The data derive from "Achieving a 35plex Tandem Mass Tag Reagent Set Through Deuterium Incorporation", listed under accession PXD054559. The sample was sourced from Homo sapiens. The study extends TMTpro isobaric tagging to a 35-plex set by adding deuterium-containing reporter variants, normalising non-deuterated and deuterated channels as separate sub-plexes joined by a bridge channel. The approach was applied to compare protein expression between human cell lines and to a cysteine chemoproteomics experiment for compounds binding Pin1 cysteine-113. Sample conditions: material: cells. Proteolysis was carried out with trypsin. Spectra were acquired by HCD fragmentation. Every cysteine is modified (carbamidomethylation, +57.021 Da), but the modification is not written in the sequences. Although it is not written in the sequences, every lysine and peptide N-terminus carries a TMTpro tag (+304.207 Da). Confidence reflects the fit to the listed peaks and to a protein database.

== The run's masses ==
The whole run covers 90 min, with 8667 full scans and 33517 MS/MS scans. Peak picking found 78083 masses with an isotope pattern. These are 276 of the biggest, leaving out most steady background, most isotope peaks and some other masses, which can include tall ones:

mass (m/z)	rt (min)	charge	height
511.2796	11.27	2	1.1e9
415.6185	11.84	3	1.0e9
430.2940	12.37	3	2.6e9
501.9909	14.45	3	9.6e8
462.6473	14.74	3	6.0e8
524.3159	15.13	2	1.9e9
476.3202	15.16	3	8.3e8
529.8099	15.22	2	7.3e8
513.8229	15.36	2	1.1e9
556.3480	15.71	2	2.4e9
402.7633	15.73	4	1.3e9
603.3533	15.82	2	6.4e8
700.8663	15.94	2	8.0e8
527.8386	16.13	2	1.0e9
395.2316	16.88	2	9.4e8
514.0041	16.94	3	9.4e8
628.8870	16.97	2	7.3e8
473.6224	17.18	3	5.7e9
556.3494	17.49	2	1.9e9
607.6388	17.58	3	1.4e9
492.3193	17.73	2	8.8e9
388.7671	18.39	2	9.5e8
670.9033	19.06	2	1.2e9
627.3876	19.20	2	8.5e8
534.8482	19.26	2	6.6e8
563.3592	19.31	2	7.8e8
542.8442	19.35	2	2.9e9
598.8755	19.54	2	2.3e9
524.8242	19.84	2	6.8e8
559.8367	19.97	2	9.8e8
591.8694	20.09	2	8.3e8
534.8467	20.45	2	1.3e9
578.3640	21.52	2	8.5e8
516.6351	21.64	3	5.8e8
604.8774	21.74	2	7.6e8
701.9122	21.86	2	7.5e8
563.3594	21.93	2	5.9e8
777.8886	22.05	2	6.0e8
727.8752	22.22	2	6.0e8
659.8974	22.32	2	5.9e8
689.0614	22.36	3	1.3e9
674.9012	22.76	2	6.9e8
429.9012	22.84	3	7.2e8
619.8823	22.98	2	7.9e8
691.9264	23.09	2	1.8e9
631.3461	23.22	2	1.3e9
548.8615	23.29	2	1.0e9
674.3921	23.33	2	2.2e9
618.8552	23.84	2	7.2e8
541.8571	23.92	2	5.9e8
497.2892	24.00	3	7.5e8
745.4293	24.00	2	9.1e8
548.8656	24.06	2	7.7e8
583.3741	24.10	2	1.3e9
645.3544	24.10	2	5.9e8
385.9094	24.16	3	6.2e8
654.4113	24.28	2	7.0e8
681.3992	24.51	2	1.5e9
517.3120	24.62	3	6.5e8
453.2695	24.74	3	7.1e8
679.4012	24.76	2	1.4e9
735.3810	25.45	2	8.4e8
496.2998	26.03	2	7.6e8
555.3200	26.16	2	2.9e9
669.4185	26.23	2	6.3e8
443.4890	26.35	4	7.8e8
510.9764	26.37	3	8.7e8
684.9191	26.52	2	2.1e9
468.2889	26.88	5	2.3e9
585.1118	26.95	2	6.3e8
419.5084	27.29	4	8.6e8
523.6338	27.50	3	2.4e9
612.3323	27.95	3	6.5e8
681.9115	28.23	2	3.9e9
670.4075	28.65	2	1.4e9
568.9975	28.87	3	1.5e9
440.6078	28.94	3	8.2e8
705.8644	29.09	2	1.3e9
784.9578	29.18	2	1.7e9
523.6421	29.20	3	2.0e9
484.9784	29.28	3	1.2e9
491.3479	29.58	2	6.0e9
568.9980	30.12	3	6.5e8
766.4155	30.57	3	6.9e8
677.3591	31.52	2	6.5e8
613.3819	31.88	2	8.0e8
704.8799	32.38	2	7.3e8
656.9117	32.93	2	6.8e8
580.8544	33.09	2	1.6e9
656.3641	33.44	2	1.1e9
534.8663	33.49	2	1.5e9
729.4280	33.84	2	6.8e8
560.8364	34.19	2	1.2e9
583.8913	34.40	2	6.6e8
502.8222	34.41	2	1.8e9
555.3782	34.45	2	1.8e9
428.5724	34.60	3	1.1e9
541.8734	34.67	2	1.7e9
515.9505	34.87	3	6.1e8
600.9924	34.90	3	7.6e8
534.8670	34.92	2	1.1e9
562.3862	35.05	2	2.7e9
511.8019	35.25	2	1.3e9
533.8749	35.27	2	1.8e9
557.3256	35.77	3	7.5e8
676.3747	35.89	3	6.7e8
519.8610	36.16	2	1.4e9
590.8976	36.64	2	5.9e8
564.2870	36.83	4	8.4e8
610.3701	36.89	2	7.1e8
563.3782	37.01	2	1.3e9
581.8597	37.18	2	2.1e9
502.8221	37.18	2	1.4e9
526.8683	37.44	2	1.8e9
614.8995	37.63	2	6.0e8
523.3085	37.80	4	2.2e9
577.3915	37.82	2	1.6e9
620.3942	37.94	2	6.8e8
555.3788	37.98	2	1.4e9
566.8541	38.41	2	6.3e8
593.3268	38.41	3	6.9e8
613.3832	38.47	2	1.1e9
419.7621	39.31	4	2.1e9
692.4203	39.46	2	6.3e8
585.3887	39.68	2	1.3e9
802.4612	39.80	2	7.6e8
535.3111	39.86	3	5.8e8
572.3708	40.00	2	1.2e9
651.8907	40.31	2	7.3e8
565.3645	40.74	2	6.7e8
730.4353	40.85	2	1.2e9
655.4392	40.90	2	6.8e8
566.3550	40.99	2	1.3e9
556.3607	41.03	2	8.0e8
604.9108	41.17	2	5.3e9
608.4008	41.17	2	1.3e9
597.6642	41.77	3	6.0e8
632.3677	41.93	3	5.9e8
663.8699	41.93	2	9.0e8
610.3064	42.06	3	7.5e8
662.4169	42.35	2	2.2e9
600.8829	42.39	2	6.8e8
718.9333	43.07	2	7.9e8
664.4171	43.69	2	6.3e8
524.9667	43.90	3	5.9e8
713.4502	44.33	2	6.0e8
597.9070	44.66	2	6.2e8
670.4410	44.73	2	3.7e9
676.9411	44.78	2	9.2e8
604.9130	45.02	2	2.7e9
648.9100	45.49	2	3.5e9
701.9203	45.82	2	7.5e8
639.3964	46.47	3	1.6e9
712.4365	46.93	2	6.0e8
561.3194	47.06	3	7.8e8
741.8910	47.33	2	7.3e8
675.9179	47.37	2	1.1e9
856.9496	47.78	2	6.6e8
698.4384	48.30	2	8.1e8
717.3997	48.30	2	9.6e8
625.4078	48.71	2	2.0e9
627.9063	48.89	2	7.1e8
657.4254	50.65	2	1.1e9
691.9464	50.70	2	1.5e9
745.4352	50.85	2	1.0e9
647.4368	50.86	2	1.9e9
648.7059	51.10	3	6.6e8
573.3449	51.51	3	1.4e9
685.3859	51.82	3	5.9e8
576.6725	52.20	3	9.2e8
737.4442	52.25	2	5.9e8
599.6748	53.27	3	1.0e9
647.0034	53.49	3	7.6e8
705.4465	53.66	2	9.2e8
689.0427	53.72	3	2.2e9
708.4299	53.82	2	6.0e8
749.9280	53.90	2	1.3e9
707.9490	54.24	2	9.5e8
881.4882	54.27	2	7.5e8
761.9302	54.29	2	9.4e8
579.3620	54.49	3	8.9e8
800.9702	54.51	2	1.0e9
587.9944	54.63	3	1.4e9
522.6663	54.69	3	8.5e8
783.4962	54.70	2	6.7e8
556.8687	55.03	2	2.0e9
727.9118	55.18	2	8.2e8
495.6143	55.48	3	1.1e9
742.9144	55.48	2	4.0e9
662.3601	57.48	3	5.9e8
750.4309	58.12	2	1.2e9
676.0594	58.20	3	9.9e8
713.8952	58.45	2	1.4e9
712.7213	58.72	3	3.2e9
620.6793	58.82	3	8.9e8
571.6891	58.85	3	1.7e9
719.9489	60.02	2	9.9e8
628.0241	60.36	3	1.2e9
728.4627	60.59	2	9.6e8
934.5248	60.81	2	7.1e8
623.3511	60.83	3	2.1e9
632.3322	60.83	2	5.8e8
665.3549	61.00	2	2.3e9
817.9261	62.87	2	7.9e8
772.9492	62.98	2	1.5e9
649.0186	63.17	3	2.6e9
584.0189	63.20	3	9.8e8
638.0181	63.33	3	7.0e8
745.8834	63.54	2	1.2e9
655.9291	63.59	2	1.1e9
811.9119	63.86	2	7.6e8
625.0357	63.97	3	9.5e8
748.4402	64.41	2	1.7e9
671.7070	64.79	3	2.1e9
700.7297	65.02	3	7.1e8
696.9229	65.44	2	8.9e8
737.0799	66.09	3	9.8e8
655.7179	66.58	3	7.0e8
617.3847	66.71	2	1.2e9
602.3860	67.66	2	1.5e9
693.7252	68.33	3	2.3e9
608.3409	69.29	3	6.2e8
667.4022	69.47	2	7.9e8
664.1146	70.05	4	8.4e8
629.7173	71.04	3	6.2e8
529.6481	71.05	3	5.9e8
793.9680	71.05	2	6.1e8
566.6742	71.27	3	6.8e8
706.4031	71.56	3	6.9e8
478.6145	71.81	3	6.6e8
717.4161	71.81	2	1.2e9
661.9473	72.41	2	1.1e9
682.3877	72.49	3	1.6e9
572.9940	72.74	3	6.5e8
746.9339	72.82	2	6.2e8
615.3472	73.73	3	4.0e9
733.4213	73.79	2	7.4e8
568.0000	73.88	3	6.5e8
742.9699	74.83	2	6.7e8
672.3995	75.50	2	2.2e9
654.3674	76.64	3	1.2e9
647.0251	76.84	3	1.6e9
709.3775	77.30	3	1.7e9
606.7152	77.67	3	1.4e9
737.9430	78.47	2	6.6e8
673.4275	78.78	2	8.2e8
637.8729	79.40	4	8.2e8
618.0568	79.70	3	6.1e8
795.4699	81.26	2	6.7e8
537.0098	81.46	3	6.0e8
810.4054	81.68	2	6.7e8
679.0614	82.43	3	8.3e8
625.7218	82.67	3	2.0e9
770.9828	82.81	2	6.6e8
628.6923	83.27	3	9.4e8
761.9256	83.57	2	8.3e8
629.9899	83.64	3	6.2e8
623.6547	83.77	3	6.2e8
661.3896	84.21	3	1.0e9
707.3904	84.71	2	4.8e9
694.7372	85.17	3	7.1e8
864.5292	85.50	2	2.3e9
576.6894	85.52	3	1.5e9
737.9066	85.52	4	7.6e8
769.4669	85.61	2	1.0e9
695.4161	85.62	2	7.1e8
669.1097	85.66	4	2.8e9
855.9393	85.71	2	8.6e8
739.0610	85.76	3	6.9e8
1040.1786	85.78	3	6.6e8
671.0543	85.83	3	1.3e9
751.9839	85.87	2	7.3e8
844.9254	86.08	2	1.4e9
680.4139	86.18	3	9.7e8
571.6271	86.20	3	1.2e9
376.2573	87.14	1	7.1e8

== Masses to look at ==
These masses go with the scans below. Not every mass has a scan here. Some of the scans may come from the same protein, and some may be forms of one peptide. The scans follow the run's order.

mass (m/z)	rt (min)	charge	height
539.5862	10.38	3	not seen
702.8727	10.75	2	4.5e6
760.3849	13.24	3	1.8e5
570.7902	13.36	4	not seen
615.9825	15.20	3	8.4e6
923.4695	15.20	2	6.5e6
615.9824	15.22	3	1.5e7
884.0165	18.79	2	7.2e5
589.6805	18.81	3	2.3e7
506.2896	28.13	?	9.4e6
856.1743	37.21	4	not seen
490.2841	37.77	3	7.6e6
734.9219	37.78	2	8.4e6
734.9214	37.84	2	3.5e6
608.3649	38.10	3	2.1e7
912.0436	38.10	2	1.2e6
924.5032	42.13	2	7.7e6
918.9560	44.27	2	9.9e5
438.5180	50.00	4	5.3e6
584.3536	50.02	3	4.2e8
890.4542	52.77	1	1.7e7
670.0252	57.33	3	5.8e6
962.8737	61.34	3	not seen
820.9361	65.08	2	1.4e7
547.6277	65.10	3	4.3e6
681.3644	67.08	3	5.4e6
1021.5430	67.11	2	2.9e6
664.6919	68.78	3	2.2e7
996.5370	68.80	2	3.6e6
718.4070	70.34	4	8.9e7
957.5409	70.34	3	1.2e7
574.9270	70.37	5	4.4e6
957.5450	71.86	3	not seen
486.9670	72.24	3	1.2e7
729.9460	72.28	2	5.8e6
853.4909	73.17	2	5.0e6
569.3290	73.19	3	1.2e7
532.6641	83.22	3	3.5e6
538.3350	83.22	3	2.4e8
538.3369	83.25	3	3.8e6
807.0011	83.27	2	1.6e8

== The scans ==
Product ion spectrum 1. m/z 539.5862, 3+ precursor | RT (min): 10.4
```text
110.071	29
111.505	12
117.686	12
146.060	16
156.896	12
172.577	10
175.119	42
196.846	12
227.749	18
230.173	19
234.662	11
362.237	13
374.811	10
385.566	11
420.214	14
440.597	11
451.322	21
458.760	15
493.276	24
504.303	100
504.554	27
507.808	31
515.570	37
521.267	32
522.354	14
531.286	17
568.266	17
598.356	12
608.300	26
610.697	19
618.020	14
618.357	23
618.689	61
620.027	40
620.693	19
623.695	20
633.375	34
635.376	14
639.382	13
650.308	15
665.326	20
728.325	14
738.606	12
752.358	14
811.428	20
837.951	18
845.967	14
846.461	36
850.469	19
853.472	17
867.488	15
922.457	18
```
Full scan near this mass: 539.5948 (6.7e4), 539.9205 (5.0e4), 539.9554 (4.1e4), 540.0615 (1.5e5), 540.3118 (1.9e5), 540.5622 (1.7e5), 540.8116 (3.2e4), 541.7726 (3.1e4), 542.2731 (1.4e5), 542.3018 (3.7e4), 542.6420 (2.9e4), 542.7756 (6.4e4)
Possible peptides:
1. GMDGSTNETASSR [90%]
Fragment annotation: 175.12 y1, 420.21 y4, 521.27 y5, 650.31 y6, 362.24 b1, 493.28 b2, 608.30 b3, 665.33 b4, 752.36 b5

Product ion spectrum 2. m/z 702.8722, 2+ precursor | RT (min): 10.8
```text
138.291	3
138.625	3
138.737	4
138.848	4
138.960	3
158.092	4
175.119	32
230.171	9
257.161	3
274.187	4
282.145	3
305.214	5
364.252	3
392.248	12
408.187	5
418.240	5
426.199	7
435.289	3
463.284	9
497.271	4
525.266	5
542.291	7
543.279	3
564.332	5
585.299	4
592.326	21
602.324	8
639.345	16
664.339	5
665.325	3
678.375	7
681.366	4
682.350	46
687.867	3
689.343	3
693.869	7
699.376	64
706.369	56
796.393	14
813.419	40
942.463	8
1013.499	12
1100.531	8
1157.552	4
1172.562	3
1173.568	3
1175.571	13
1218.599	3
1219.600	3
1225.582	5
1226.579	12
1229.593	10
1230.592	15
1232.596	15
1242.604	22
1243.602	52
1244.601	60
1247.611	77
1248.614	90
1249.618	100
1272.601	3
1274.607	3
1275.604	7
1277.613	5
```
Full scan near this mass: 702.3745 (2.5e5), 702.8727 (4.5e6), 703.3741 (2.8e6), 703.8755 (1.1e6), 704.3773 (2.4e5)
Possible peptides:
1. SAENPPSGSVR [99%]
Fragment annotation: 175.12 y1, 274.19 y2, 418.24 y4, 602.32 y6, 699.38 y7, 813.42 y8, 942.46 y9, 1013.50 y10, 392.25 b1, 463.28 b2, 592.33 b3, 706.37 b4, 158.09 y1-NH3, 257.16 y2-NH3, 585.30 y6-NH3, 681.37 y7-H2O, 682.35 y7-NH3, 796.39 y8-NH3, 689.34 b4-NH3, 364.25 a1, 435.29 a2, 564.33 a3, 678.38 a4, 693.87 precursor-H2O++, 282.15 internal PPS, 426.20 internal PPSGS, 525.27 internal PPSGSV, 305.21 cleaved tag

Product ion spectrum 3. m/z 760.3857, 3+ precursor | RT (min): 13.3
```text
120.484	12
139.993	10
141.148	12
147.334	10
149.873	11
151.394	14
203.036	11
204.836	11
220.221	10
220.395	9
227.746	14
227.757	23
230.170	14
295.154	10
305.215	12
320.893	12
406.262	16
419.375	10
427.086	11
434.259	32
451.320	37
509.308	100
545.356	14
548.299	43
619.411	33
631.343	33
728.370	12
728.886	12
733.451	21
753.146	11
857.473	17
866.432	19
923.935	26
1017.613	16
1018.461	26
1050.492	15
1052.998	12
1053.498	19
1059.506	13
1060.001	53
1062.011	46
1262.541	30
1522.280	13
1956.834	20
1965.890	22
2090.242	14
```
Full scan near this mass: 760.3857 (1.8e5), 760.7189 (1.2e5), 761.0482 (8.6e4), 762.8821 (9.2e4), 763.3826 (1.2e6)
Possible peptides:
1. ENPEEDEDQRNPAK [99%]
Fragment annotation: 451.32 y1, 619.41 y3, 733.45 y4, 1017.61 y6, 509.31 y6++, 631.34 y8++, 866.43 y12++, 434.26 b1, 548.30 b2, 1018.46 b6, 1262.54 b8, 406.26 a1, 305.22 cleaved tag

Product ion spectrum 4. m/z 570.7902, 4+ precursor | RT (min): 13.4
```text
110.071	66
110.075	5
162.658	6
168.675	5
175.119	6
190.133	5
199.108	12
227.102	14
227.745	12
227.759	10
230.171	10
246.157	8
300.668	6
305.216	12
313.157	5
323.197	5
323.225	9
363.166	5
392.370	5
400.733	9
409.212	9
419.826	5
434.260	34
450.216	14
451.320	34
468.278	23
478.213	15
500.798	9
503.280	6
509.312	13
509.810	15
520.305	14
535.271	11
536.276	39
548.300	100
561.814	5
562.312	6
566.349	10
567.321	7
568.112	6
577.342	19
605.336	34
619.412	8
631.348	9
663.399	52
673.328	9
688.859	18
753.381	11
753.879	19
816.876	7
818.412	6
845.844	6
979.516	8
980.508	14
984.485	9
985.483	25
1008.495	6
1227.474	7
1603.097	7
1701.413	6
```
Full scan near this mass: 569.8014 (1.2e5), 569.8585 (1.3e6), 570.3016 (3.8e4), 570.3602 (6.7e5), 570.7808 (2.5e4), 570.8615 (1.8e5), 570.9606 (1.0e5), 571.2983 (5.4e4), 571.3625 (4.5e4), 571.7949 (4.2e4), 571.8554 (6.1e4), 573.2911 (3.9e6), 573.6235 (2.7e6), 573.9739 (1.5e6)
Possible peptides:
1. ENPEEDEDQRNPAK selected as M+1 [99%]
Fragment annotation: 451.32 y1, 619.41 y3, 509.31 y6++, 631.35 y8++, 688.86 y9++, 753.38 y10++, 434.26 b1, 548.30 b2, 500.80 y6-NH3++, 520.31 a2, 305.22 cleaved tag, 509.81 y6++ M+1, 753.88 y10++ M+1

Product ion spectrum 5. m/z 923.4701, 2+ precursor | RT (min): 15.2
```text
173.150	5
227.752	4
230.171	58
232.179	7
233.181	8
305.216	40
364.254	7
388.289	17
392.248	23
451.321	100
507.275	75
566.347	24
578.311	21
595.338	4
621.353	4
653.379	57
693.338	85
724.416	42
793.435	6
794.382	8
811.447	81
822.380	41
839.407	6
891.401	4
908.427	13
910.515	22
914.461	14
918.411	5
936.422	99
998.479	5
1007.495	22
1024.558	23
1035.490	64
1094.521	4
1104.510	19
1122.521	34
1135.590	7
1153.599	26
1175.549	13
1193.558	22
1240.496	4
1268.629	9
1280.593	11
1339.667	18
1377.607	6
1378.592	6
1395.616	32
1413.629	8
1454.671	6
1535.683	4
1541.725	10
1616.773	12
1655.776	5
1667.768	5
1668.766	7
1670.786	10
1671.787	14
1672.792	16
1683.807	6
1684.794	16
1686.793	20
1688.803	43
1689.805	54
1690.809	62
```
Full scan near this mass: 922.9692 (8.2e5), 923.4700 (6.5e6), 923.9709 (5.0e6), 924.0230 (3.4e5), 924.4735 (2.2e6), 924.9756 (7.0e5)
Possible peptides:
1. SDADENVSASDK [99%]
Fragment annotation: 451.32 y1, 566.35 y2, 653.38 y3, 724.42 y4, 811.45 y5, 910.52 y6, 1024.56 y7, 1153.60 y8, 1268.63 y9, 1339.67 y10, 392.25 b1, 507.28 b2, 578.31 b3, 693.34 b4, 822.38 b5, 936.42 b6, 1035.49 b7, 1122.52 b8, 1193.56 b9, 1280.59 b10, 1395.62 b11, 793.44 y5-H2O, 1135.59 y8-H2O, 918.41 b6-H2O, 1104.51 b8-H2O, 1175.55 b9-H2O, 1377.61 b11-H2O, 1378.59 b11-NH3, 364.25 a1, 794.38 a5, 908.43 a6, 1007.50 a7, 1094.52 a8, 914.46 precursor-H2O++, 305.22 cleaved tag

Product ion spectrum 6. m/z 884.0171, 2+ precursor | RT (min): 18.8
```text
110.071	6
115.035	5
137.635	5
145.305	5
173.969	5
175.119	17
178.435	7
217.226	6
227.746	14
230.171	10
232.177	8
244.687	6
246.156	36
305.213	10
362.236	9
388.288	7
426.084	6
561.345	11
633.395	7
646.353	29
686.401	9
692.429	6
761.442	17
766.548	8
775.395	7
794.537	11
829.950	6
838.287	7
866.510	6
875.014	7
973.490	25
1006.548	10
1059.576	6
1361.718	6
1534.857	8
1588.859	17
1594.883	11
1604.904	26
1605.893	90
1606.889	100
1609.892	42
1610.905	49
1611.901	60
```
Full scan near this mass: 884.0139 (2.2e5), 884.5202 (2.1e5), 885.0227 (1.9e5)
Possible peptides:
1. GKPTEASIEAR [85%]
2. something else [15%]
Fragment annotation: 175.12 y1, 246.16 y2, 646.35 y6, 775.40 y7, 973.49 y9, 362.24 b1, 794.54 b2, 561.35 b5++, 761.44 b9++, 766.55 a2, 875.01 precursor-H2O++, 305.21 cleaved tag

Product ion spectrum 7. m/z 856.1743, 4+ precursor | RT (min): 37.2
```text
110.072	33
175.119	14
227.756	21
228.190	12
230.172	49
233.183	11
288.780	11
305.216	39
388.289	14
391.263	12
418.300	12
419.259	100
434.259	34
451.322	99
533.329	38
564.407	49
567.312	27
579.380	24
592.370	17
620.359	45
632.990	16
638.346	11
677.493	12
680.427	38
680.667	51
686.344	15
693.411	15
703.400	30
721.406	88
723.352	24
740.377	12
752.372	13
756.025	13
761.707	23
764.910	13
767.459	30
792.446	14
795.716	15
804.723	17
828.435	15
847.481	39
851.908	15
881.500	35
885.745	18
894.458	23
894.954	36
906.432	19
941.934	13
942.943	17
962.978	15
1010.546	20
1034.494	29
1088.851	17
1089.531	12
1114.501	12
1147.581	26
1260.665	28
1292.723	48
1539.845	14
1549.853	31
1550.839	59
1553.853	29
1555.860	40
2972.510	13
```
Possible peptides:
1. FDALKDDDSGDHDQNEENSTQK selected as M+1 [98%]
Fragment annotation: 451.32 y1, 579.38 y2, 680.43 y3, 767.46 y4, 881.50 y5, 1010.55 y6, 567.31 b2, 638.35 b3, 592.37 b5++, 764.91 b8++, 894.46 b11++, 962.98 b12++, 680.67 b13+++, 723.35 b14+++, 828.44 b10-NH3++, 110.07 H immonium, 305.22 cleaved tag, 894.95 b11++ M+1

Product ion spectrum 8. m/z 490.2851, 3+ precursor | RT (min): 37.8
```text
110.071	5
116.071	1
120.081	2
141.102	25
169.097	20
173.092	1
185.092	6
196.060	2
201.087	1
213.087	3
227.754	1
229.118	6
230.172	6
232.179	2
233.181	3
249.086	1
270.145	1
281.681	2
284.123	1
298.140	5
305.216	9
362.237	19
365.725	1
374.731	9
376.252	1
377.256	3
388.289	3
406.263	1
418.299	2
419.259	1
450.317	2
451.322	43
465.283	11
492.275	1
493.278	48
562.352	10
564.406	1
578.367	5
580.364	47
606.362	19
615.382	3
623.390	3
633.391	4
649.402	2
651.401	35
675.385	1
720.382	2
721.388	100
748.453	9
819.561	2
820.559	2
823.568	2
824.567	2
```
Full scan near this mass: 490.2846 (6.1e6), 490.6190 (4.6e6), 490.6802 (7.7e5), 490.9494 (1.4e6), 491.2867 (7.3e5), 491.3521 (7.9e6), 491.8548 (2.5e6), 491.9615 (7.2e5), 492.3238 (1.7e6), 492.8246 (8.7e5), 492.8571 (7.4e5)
Possible peptides:
1. GMLDPAEK [99%]
Fragment annotation: 451.32 y1, 580.36 y2, 651.40 y3, 748.45 y4, 374.73 y4++, 362.24 b1, 493.28 b2, 606.36 b3, 721.39 b4, 562.35 y2-H2O, 281.68 y2-H2O++, 633.39 y3-H2O, 365.73 y4-H2O++, 465.28 a2, 578.37 a3, 141.10 internal PA-CO, 169.10 internal PA, 173.09 internal AE-CO, 185.09 internal DP-CO, 201.09 internal AE, 213.09 internal DP, 229.12 internal LD, 284.12 internal DPA, 298.14 internal PAE, 305.22 cleaved tag

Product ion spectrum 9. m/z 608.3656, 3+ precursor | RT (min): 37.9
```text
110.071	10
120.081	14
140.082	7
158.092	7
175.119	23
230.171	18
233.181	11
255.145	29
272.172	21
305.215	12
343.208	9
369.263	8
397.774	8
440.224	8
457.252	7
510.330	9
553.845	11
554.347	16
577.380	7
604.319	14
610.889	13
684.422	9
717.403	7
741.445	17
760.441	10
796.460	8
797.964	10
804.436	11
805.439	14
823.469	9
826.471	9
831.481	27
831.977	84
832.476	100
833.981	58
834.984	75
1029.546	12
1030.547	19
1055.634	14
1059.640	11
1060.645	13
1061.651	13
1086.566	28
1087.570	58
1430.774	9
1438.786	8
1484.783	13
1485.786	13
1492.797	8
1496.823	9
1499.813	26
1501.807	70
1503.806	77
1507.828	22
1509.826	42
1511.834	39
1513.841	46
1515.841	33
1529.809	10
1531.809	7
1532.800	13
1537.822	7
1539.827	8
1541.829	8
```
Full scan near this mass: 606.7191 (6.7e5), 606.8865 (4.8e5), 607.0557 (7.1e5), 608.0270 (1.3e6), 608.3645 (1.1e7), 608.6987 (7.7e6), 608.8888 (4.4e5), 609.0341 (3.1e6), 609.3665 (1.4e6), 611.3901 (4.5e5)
Possible peptides:
1. KGPQSLFNAPR [99%]
Fragment annotation: 175.12 y1, 272.17 y2, 343.21 y3, 457.25 y4, 604.32 y5, 717.40 y6, 804.44 y7, 1029.55 y9, 1086.57 y10, 369.26 b1++, 397.77 b2++, 510.33 b4++, 553.85 b5++, 158.09 y1-NH3, 255.15 y2-NH3, 440.22 y4-NH3, 120.08 F immonium, 305.22 cleaved tag

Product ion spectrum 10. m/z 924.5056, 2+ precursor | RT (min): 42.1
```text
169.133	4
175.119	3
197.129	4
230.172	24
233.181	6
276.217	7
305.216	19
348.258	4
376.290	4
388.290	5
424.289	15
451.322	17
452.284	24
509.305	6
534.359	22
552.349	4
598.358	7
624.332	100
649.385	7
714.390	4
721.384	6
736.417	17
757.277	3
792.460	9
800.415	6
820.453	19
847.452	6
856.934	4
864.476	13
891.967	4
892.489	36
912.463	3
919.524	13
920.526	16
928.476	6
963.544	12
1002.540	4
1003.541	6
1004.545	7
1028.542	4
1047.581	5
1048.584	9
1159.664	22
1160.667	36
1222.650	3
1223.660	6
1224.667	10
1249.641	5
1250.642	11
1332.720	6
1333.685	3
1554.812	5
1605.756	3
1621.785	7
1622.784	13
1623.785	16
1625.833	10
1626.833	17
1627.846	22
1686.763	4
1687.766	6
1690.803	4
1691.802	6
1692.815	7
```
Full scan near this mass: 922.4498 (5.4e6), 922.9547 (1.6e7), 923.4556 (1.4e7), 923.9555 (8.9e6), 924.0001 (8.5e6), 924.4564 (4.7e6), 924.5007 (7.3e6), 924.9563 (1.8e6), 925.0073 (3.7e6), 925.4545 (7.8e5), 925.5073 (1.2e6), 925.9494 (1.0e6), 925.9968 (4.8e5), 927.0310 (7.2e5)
Possible peptides: not identified

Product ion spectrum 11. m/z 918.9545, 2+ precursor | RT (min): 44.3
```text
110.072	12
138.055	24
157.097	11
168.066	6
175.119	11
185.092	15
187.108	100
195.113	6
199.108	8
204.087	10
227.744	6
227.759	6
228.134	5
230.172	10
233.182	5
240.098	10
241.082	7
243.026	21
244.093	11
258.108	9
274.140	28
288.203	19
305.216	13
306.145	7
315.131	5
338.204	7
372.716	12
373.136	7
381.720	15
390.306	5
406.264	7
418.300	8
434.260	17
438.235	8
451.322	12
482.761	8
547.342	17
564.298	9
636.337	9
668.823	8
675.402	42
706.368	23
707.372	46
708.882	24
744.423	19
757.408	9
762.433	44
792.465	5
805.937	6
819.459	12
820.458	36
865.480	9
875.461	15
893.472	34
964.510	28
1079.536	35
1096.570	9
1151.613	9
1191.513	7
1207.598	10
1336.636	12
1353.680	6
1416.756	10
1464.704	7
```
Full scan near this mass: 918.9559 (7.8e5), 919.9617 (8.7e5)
Possible peptides:
1. ELQSMADQEQVSPA [99%]
Fragment annotation: 187.11 y2, 274.14 y3, 434.26 b1, 547.34 b2, 675.40 b3, 762.43 b4, 893.47 b5, 964.51 b6, 1079.54 b7, 1207.60 b8, 1336.64 b9, 1464.70 b10, 744.42 b4-H2O, 875.46 b5-H2O, 406.26 a1, 865.48 a5, 157.10 internal SP-CO, 185.09 internal SP, 228.13 internal QV, 240.10 internal QE-H2O, 244.09 internal DQ, 258.11 internal QE, 315.13 internal ADQ, 373.14 internal DQE, 305.22 cleaved tag

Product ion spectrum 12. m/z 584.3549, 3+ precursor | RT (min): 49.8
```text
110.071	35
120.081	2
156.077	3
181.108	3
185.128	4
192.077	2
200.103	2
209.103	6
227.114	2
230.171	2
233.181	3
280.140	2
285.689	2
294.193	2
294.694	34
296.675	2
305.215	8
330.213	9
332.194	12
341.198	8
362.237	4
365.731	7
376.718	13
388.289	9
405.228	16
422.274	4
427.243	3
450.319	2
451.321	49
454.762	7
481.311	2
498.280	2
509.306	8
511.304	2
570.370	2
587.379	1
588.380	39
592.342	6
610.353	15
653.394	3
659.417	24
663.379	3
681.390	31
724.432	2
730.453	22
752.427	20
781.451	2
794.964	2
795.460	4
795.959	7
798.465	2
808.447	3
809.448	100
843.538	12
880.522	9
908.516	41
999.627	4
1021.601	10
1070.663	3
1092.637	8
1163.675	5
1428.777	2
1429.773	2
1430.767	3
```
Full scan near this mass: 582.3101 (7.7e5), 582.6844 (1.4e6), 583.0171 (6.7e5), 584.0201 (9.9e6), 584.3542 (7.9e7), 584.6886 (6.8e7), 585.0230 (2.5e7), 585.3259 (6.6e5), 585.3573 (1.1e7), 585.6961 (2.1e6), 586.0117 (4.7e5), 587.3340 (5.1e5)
Possible peptides:
1. GFTAAGVLAAHK [99%]
Fragment annotation: 451.32 y1, 588.38 y2, 294.69 y2++, 659.42 y3, 330.21 y3++, 730.45 y4, 365.73 y4++, 843.54 y5, 422.27 y5++, 999.63 y7, 1070.66 y8, 362.24 b1, 509.31 b2, 610.35 b3, 681.39 b4, 752.43 b5, 809.45 b6, 908.52 b7, 1021.60 b8, 1092.64 b9, 1163.68 b10, 570.37 y2-H2O, 592.34 b3-H2O, 663.38 b4-H2O, 481.31 a2, 653.39 a4, 724.43 a5, 781.45 a6, 880.52 a7, 181.11 internal AH-CO, 185.13 internal LA, 200.10 internal AAG, 209.10 internal AH, 280.14 internal AAH, 110.07 H immonium, 120.08 F immonium, 305.22 cleaved tag

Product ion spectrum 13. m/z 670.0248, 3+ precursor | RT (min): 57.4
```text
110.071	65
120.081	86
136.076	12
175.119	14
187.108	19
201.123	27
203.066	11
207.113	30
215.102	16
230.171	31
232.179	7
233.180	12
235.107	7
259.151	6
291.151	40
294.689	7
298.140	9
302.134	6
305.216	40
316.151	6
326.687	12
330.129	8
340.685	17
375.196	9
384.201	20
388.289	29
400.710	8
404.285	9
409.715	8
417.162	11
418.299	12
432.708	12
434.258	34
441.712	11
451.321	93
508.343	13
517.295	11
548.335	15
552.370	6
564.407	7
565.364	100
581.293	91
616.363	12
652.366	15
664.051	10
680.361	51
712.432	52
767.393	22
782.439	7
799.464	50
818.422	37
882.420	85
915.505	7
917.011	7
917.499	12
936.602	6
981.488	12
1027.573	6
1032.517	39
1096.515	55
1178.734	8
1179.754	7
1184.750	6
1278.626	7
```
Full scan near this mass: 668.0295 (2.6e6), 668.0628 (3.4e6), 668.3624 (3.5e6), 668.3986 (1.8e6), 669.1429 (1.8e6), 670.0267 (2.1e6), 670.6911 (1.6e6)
Possible peptides:
1. EM[Oxidation]VSDVDLSFNK [99%]
Fragment annotation: 451.32 y1, 565.36 y2, 712.43 y3, 799.46 y4, 1027.57 y6, 434.26 b1, 581.29 b2, 680.36 b3, 767.39 b4, 882.42 b5, 981.49 b6, 1096.52 b7, 548.34 y2-NH3, 782.44 y4-NH3, 517.30 b2-CH4SO, 616.36 b3-CH4SO, 818.42 b5-CH4SO, 1032.52 b7-CH4SO, 1278.63 b9-H2O, 652.37 a3, 187.11 internal VS, 201.12 internal LS, 203.07 internal SD, 207.11 internal SF-CO, 215.10 internal DV, 235.11 internal SF, 298.14 internal DLS-H2O, 302.13 internal VSD, 316.15 internal DLS, 330.13 internal DVD, 417.16 internal SDVD, 120.08 F immonium, 305.22 cleaved tag

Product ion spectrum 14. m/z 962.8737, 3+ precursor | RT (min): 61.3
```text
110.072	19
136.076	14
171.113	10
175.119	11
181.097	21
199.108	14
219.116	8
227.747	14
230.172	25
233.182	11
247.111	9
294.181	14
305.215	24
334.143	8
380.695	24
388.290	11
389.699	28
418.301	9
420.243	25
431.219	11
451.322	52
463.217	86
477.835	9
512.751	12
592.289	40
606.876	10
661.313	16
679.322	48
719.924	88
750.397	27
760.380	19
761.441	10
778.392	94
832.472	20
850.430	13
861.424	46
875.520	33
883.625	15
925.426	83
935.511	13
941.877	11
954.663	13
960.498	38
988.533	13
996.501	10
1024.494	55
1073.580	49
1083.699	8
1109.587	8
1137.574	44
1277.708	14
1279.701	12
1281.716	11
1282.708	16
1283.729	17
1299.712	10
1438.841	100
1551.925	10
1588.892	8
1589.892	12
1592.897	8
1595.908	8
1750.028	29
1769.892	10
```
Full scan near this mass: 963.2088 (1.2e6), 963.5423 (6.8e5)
Possible peptides:
1. DGDSVM[Oxidation]VLPTIPEEEAKK [99%]
Fragment annotation: 451.32 y1, 883.63 y2, 954.66 y3, 477.84 y3++, 1083.70 y4, 606.88 y5++, 1438.84 y7, 719.92 y7++, 1551.93 y8, 1750.03 y10, 875.52 y10++, 420.24 b1, 592.29 b3, 679.32 b4, 778.39 b5, 925.43 b6, 1024.49 b7, 1137.57 b8, 661.31 b4-H2O, 760.38 b5-H2O, 861.42 b6-CH4SO, 960.50 b7-CH4SO, 1073.58 b8-CH4SO, 750.40 a5, 996.50 a7, 1109.59 a8, 171.11 internal PT-CO, 181.10 internal PT-H2O, 199.11 internal PT, 219.12 internal VM[Oxidation]-CO, 247.11 internal VM[Oxidation], 334.14 internal SVM[Oxidation], 988.53 internal PEEEAK, 305.22 cleaved tag

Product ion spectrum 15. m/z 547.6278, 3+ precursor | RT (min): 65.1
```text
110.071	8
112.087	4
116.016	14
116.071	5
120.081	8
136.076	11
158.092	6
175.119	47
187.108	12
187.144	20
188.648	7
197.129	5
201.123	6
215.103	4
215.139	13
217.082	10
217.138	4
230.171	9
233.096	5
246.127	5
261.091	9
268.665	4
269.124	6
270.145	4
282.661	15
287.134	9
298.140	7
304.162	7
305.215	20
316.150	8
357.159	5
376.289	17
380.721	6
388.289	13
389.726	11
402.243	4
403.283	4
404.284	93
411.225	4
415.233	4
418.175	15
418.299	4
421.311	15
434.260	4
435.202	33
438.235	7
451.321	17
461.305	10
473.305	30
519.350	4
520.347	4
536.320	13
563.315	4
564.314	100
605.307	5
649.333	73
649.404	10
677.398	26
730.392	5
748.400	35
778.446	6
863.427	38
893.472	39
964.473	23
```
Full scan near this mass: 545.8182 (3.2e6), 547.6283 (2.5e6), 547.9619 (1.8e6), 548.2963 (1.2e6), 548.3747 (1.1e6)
Possible peptides:
1. VCLTDVTIMER [99%]
Fragment annotation: 175.12 y1, 304.16 y2, 435.20 y3, 649.33 y5, 748.40 y6, 863.43 y7, 964.47 y8, 404.28 b1, 564.31 b2, 677.40 b3, 778.45 b4, 893.47 b5, 158.09 y1-NH3, 287.13 y2-NH3, 418.18 y3-NH3, 730.39 y6-H2O, 376.29 a1, 536.32 a2, 649.40 a3, 187.11 internal DV-CO, 187.14 internal LT-CO, 197.13 internal LT-H2O, 201.12 internal VT, 215.10 internal DV, 215.14 internal LT, 217.08 internal TD, 233.10 internal ME-CO, 261.09 internal ME, 298.14 internal TDV-H2O, 316.15 internal TDV, 112.09 R-NH3 immonium, 305.22 cleaved tag

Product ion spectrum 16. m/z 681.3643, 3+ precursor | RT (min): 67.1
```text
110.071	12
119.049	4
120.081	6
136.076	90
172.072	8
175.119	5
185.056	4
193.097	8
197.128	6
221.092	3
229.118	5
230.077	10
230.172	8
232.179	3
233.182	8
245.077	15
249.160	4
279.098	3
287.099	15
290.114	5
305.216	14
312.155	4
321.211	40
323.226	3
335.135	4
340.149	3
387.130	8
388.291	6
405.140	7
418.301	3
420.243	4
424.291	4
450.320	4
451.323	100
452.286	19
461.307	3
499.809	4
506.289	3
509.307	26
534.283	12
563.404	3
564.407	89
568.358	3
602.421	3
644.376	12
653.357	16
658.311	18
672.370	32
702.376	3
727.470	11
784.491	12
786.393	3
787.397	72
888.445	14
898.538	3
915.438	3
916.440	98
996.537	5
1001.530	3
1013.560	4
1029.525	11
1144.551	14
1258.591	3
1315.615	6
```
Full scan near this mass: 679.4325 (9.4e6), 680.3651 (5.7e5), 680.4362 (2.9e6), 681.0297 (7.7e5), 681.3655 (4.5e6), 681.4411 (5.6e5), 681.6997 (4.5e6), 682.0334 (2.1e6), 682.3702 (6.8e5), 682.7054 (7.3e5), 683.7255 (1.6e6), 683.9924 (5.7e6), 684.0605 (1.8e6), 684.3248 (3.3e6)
Possible peptides:
1. FGYDEIDNGYLK [99%]
Fragment annotation: 451.32 y1, 564.41 y2, 727.47 y3, 784.49 y4, 898.54 y5, 1013.56 y6, 452.29 b1, 509.31 b2, 672.37 b3, 787.40 b4, 916.44 b5, 1029.53 b6, 1144.55 b7, 1258.59 b8, 1315.62 b9, 996.54 y6-NH3, 424.29 a1, 644.38 a3, 888.45 a5, 1001.53 a6, 172.07 internal NG, 193.10 internal GY-CO, 221.09 internal GY, 229.12 internal ID, 230.08 internal DN, 245.08 internal DE, 279.10 internal YD, 287.10 internal DNG, 335.14 internal NGY, 120.08 F immonium, 136.08 Y immonium, 305.22 cleaved tag

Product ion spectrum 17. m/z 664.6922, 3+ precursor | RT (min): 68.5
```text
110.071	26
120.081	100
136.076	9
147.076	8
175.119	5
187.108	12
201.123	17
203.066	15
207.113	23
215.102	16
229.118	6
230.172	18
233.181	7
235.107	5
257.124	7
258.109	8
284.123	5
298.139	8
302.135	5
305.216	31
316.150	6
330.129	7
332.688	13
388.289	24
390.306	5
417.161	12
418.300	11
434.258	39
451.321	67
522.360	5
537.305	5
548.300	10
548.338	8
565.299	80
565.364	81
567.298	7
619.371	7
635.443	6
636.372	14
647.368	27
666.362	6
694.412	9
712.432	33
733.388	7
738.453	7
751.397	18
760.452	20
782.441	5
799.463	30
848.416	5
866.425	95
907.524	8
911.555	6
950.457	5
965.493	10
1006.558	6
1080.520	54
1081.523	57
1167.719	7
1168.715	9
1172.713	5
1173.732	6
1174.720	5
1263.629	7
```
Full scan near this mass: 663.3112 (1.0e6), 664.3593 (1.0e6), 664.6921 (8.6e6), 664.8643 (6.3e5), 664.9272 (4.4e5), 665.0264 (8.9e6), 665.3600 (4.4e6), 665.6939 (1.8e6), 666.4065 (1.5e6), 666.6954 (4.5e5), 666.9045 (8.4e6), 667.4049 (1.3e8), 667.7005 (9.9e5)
Compared with scan 13, the neutral mass is about 16.00 Da lighter. Recurring here: scan 13's b1, y1, y2, y3 and y4. Moved by the same mass: that scan's b2 to 565.30, b4 to 751.40, b5 to 866.43, b6 to 965.49, b7 to 1080.52.
Possible peptides:
1. EMVSDVDLSFNK [99%]
Fragment annotation: 451.32 y1, 565.36 y2, 712.43 y3, 799.46 y4, 434.26 b1, 565.30 b2, 751.40 b4, 866.43 b5, 965.49 b6, 1080.52 b7, 548.34 y2-NH3, 782.44 y4-NH3, 733.39 b4-H2O, 848.42 b5-H2O, 537.31 a2, 636.37 a3, 187.11 internal VS, 201.12 internal LS, 203.07 internal SD, 207.11 internal SF-CO, 215.10 internal DV, 229.12 internal DL, 235.11 internal SF, 284.12 internal VSD-H2O, 298.14 internal DLS-H2O, 302.14 internal VSD, 316.15 internal DLS, 330.13 internal DVD, 417.16 internal SDVD, 120.08 F immonium, 305.22 cleaved tag, 1081.52 b7 M+1

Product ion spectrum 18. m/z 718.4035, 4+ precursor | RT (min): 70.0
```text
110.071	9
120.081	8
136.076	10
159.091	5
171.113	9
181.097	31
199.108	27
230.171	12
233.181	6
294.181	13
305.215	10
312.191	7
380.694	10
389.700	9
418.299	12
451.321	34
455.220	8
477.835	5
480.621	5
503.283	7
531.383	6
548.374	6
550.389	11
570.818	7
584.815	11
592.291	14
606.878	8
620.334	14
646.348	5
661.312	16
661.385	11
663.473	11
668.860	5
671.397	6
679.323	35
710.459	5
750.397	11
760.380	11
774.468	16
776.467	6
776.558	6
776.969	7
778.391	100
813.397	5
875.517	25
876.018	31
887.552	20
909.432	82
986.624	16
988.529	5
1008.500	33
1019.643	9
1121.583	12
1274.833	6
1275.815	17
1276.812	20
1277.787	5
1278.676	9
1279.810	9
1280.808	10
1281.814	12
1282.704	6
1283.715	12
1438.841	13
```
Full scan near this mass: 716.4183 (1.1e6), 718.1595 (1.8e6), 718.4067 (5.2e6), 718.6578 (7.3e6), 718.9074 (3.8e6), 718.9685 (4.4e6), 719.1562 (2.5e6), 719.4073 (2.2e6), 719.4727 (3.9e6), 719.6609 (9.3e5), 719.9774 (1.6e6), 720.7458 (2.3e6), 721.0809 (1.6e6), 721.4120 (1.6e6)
Relative to scan 14, the neutral mass is about 16.01 Da lighter. Recurring here: that scan's b3, b4, b5, y1, y3++, y5++, y7 and y10++. Shifted by that mass: scan 14's b6 to 909.43, b7 to 1008.50, b8 to 1121.58.
Possible peptides:
1. DGDSVMVLPTIPEEEAKK [99%]
Fragment annotation: 451.32 y1, 477.84 y3++, 606.88 y5++, 671.40 y6++, 1438.84 y7, 776.47 y8++, 875.52 y10++, 592.29 b3, 679.32 b4, 778.39 b5, 909.43 b6, 1008.50 b7, 1121.58 b8, 661.31 b4-H2O, 760.38 b5-H2O, 750.40 a5, 171.11 internal PT-CO, 181.10 internal PT-H2O, 199.11 internal PT, 294.18 internal LPT-H2O, 312.19 internal LPT, 988.53 internal PEEEAK, 305.22 cleaved tag, 776.97 y8++ M+1, 876.02 y10++ M+1

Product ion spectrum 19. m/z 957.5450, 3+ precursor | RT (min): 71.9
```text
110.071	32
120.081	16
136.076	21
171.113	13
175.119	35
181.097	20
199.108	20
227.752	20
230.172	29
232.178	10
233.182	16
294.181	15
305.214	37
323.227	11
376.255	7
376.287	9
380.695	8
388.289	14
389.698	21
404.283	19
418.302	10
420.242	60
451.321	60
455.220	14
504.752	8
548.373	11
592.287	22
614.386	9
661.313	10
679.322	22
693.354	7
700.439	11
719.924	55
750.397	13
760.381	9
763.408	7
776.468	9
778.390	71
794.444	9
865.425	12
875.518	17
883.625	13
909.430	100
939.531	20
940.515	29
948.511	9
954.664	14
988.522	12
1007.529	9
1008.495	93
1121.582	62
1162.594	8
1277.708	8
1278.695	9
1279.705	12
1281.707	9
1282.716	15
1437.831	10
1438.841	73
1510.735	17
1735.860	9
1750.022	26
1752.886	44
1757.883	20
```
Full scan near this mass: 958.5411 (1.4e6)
Same neutral mass as scan 18, at another charge, but 2 min later. Shared peaks include scan 18's b5, b6, b7, b8, y1, y7, y8++ and y10++.
Possible peptides:
1. DGDSVMVLPTIPEEEAKK [90%]
Fragment annotation: 451.32 y1, 883.63 y2, 954.66 y3, 1438.84 y7, 719.92 y7++, 776.47 y8++, 1750.02 y10, 875.52 y10++, 420.24 b1, 592.29 b3, 679.32 b4, 778.39 b5, 909.43 b6, 1008.50 b7, 1121.58 b8, 661.31 b4-H2O, 760.38 b5-H2O, 750.40 a5, 171.11 internal PT-CO, 181.10 internal PT-H2O, 199.11 internal PT, 988.52 internal PEEEAK, 305.21 cleaved tag

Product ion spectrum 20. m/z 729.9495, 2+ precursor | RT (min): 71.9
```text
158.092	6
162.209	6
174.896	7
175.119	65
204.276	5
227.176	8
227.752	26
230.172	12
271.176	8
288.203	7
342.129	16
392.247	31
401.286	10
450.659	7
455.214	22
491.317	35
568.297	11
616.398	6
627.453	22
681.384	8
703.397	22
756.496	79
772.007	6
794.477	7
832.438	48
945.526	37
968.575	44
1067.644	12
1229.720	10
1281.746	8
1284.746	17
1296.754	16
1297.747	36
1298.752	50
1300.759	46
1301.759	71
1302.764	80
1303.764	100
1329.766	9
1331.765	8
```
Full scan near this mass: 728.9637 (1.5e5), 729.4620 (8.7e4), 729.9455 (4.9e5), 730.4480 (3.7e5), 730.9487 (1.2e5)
Possible peptides:
1. SVPDEIILLR [99%]
Fragment annotation: 175.12 y1, 288.20 y2, 401.29 y3, 627.45 y5, 756.50 y6, 968.58 y8, 1067.64 y9, 392.25 b1, 491.32 b2, 703.40 b4, 832.44 b5, 945.53 b6, 158.09 y1-NH3, 271.18 y2-NH3, 227.18 internal II, 342.13 internal PDE, 455.21 internal PDEI, 568.30 internal PDEII, 681.38 internal PDEIIL

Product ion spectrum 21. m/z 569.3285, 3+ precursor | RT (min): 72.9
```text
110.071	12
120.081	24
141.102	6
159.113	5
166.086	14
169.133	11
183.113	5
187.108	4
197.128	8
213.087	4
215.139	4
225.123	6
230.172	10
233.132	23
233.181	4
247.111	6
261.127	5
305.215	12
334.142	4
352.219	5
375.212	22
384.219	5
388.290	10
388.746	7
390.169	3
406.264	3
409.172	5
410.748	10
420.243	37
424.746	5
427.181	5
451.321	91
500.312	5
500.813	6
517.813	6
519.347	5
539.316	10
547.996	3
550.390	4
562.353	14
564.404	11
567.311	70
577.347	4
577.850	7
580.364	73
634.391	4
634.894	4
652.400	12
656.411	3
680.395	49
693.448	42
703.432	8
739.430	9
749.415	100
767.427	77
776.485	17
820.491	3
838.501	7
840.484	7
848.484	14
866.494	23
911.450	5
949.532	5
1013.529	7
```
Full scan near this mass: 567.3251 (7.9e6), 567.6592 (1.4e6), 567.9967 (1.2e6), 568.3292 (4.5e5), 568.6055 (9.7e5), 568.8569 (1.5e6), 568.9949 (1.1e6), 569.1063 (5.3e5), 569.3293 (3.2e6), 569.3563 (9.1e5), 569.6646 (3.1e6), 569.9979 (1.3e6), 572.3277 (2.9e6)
Possible peptides:
1. DFLSVM[Oxidation]LEK [99%]
Fragment annotation: 451.32 y1, 580.36 y2, 693.45 y3, 840.48 y4, 420.24 b1, 567.31 b2, 680.40 b3, 767.43 b4, 866.49 b5, 1013.53 b6, 562.35 y2-H2O, 776.49 y4-CH4SO, 749.42 b4-H2O, 848.48 b5-H2O, 949.53 b6-CH4SO, 539.32 a2, 652.40 a3, 739.43 a4, 838.50 a5, 548.00 precursor-CH4SO+++, 159.11 internal SV-CO, 187.11 internal SV, 233.13 internal M[Oxidation]L-CO, 247.11 internal VM[Oxidation], 261.13 internal M[Oxidation]L, 334.14 internal SVM[Oxidation], 390.17 internal M[Oxidation]LE, 120.08 F immonium, 305.22 cleaved tag

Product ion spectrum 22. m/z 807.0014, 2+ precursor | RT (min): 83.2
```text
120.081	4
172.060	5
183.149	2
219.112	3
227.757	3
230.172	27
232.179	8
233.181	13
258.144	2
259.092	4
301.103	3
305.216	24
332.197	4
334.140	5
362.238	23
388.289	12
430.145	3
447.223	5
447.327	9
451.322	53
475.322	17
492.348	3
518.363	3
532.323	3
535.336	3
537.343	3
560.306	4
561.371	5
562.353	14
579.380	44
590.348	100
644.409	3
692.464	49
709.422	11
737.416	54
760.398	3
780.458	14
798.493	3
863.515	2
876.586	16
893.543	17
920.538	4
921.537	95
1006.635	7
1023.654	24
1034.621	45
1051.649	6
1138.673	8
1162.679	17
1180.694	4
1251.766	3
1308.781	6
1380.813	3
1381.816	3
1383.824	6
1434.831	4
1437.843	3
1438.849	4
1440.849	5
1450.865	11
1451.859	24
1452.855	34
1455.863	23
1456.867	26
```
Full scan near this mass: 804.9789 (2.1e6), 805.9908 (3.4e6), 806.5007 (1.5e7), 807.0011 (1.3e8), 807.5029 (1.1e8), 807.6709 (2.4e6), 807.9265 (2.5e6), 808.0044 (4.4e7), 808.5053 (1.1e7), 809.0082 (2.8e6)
Possible peptides:
1. GLDFALLQK [99%]
Fragment annotation: 451.32 y1, 579.38 y2, 692.46 y3, 876.59 y5, 1023.65 y6, 1138.67 y7, 1251.77 y8, 362.24 b1, 475.32 b2, 590.35 b3, 737.42 b4, 921.54 b6, 1034.62 b7, 1162.68 b8, 561.37 y2-H2O, 1006.64 y6-NH3, 447.33 a2, 562.35 a3, 709.42 a4, 893.54 a6, 798.49 precursor-NH3++, 219.11 internal FA, 332.20 internal FAL, 334.14 internal DFA, 447.22 internal LDFA, 120.08 F immonium, 305.22 cleaved tag

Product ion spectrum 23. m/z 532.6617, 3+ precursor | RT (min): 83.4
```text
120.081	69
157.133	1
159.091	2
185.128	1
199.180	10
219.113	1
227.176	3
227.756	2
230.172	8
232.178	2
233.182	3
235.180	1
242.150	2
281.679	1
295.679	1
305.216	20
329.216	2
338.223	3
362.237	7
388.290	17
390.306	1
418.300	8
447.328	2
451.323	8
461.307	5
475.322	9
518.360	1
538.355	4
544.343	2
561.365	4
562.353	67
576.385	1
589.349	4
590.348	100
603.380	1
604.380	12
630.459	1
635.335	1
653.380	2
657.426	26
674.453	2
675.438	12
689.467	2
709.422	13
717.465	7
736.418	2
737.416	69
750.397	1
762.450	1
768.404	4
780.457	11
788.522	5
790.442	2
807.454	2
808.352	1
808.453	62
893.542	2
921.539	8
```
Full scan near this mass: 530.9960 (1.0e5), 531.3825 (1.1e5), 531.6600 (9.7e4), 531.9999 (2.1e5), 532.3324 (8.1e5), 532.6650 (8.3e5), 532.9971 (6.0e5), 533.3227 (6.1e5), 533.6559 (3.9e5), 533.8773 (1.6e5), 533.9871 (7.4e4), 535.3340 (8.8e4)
Relative to scan 22, this peptide measures about 17.02 Da lighter. Shared peaks include that scan's b1, b2, b3, b4, b6 and y1. Moved by the same mass: that scan's y2 to 562.35, y3 to 675.44.
Possible peptides:
1. GLDFALLQ[Ammonia-loss]K [75%]
2. something else [25%]
Fragment annotation: 451.32 y1, 562.35 y2, 281.68 y2++, 675.44 y3, 338.22 y3++, 788.52 y4, 362.24 b1, 475.32 b2, 590.35 b3, 737.42 b4, 808.45 b5, 921.54 b6, 544.34 y2-H2O, 657.43 y3-H2O, 790.44 b5-H2O, 447.33 a2, 709.42 a4, 780.46 a5, 893.54 a6, 157.13 internal AL-CO, 185.13 internal AL, 199.18 internal LL-CO, 219.11 internal FA, 227.18 internal LL, 120.08 F immonium, 305.22 cleaved tag

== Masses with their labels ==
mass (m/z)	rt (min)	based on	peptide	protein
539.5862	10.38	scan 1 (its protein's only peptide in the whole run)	GMDGSTNETASSR	RRP15 (rests on one peptide)
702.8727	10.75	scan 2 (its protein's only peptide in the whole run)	SAENPPSGSVR	MORF4L2 (rests on one peptide)
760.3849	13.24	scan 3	ENPEEDEDQRNPAK	SOAT1
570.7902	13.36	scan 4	ENPEEDEDQRNPAK selected as M+1	SOAT1
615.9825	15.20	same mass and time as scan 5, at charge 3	SDADENVSASDK	RAD50
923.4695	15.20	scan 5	SDADENVSASDK	RAD50
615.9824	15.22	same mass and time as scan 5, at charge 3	SDADENVSASDK	RAD50
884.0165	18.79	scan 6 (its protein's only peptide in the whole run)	GKPTEASIEAR	SDAD1 (rests on one peptide)
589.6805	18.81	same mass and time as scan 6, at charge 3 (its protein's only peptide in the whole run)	GKPTEASIEAR	SDAD1 (rests on one peptide)
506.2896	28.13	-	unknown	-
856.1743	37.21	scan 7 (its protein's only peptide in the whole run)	FDALKDDDSGDHDQNEENSTQK selected as M+1	EIF4E2 (rests on one peptide)
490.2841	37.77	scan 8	GMLDPAEK	PRDX6
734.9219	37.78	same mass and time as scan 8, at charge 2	GMLDPAEK	PRDX6
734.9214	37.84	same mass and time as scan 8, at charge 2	GMLDPAEK	PRDX6
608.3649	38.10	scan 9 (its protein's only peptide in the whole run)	KGPQSLFNAPR	NOP2 (rests on one peptide)
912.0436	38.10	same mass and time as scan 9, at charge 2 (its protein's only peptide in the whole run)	KGPQSLFNAPR	NOP2 (rests on one peptide)
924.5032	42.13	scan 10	unknown	-
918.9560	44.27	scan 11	ELQSMADQEQVSPA	PYCR1
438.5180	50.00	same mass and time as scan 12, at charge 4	GFTAAGVLAAHK	PYCR1
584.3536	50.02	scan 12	GFTAAGVLAAHK	PYCR1
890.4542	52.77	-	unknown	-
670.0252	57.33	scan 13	EM[Oxidation]VSDVDLSFNK	LRRC40
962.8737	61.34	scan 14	DGDSVM[Oxidation]VLPTIPEEEAKK	PRDX6
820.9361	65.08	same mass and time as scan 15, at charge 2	VCLTDVTIMER	RAD50
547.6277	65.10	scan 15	VCLTDVTIMER	RAD50
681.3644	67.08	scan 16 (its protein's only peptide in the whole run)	FGYDEIDNGYLK	ACOX1 (rests on one peptide)
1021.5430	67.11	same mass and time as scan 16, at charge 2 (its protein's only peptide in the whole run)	FGYDEIDNGYLK	ACOX1 (rests on one peptide)
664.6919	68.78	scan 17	EMVSDVDLSFNK	LRRC40
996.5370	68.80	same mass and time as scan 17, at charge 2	EMVSDVDLSFNK	LRRC40
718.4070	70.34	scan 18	DGDSVMVLPTIPEEEAKK	PRDX6
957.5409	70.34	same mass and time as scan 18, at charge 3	DGDSVMVLPTIPEEEAKK	PRDX6
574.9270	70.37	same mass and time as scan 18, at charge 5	DGDSVMVLPTIPEEEAKK	PRDX6
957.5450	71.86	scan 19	DGDSVMVLPTIPEEEAKK	PRDX6
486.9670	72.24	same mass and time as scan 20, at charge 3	SVPDEIILLR	LRRC40
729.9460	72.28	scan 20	SVPDEIILLR	LRRC40
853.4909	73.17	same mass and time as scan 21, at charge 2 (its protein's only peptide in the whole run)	DFLSVM[Oxidation]LEK	GSTK1 (rests on one peptide)
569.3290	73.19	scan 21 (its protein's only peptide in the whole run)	DFLSVM[Oxidation]LEK	GSTK1 (rests on one peptide)
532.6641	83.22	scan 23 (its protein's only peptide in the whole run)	GLDFALLQ[Ammonia-loss]K (uncertain)	IK, if the peptide is right (rests on one peptide)
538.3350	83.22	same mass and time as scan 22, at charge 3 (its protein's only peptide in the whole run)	GLDFALLQK	IK (rests on one peptide)
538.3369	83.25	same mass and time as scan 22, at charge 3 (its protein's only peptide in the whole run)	GLDFALLQK	IK (rests on one peptide)
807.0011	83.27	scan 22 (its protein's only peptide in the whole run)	GLDFALLQK	IK (rests on one peptide)

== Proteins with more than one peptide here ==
- Scans 5 and 15: 2 peptides of DNA repair protein RAD50 (RAD50, Q92878). These scans cover residues 787-797 and 1167-1178 of its 1312 residues.
- Scans 8, 14, 18 and 19: 2 peptides of Peroxiredoxin-6 (PRDX6, P30041). These scans cover residues 115-122 and 183-200 of its 224 residues.
- Scans 11 and 12: 2 peptides of Pyrroline-5-carboxylate reductase 1, mitochondrial (PYCR1, P32322). These scans cover residues 18-29 and 267-280 of its 319 residues.
- Scans 13, 17 and 20: 2 peptides of Leucine-rich repeat-containing protein 40 (LRRC40, Q9H9A6). These scans cover residues 303-312 and 449-460 of its 602 residues.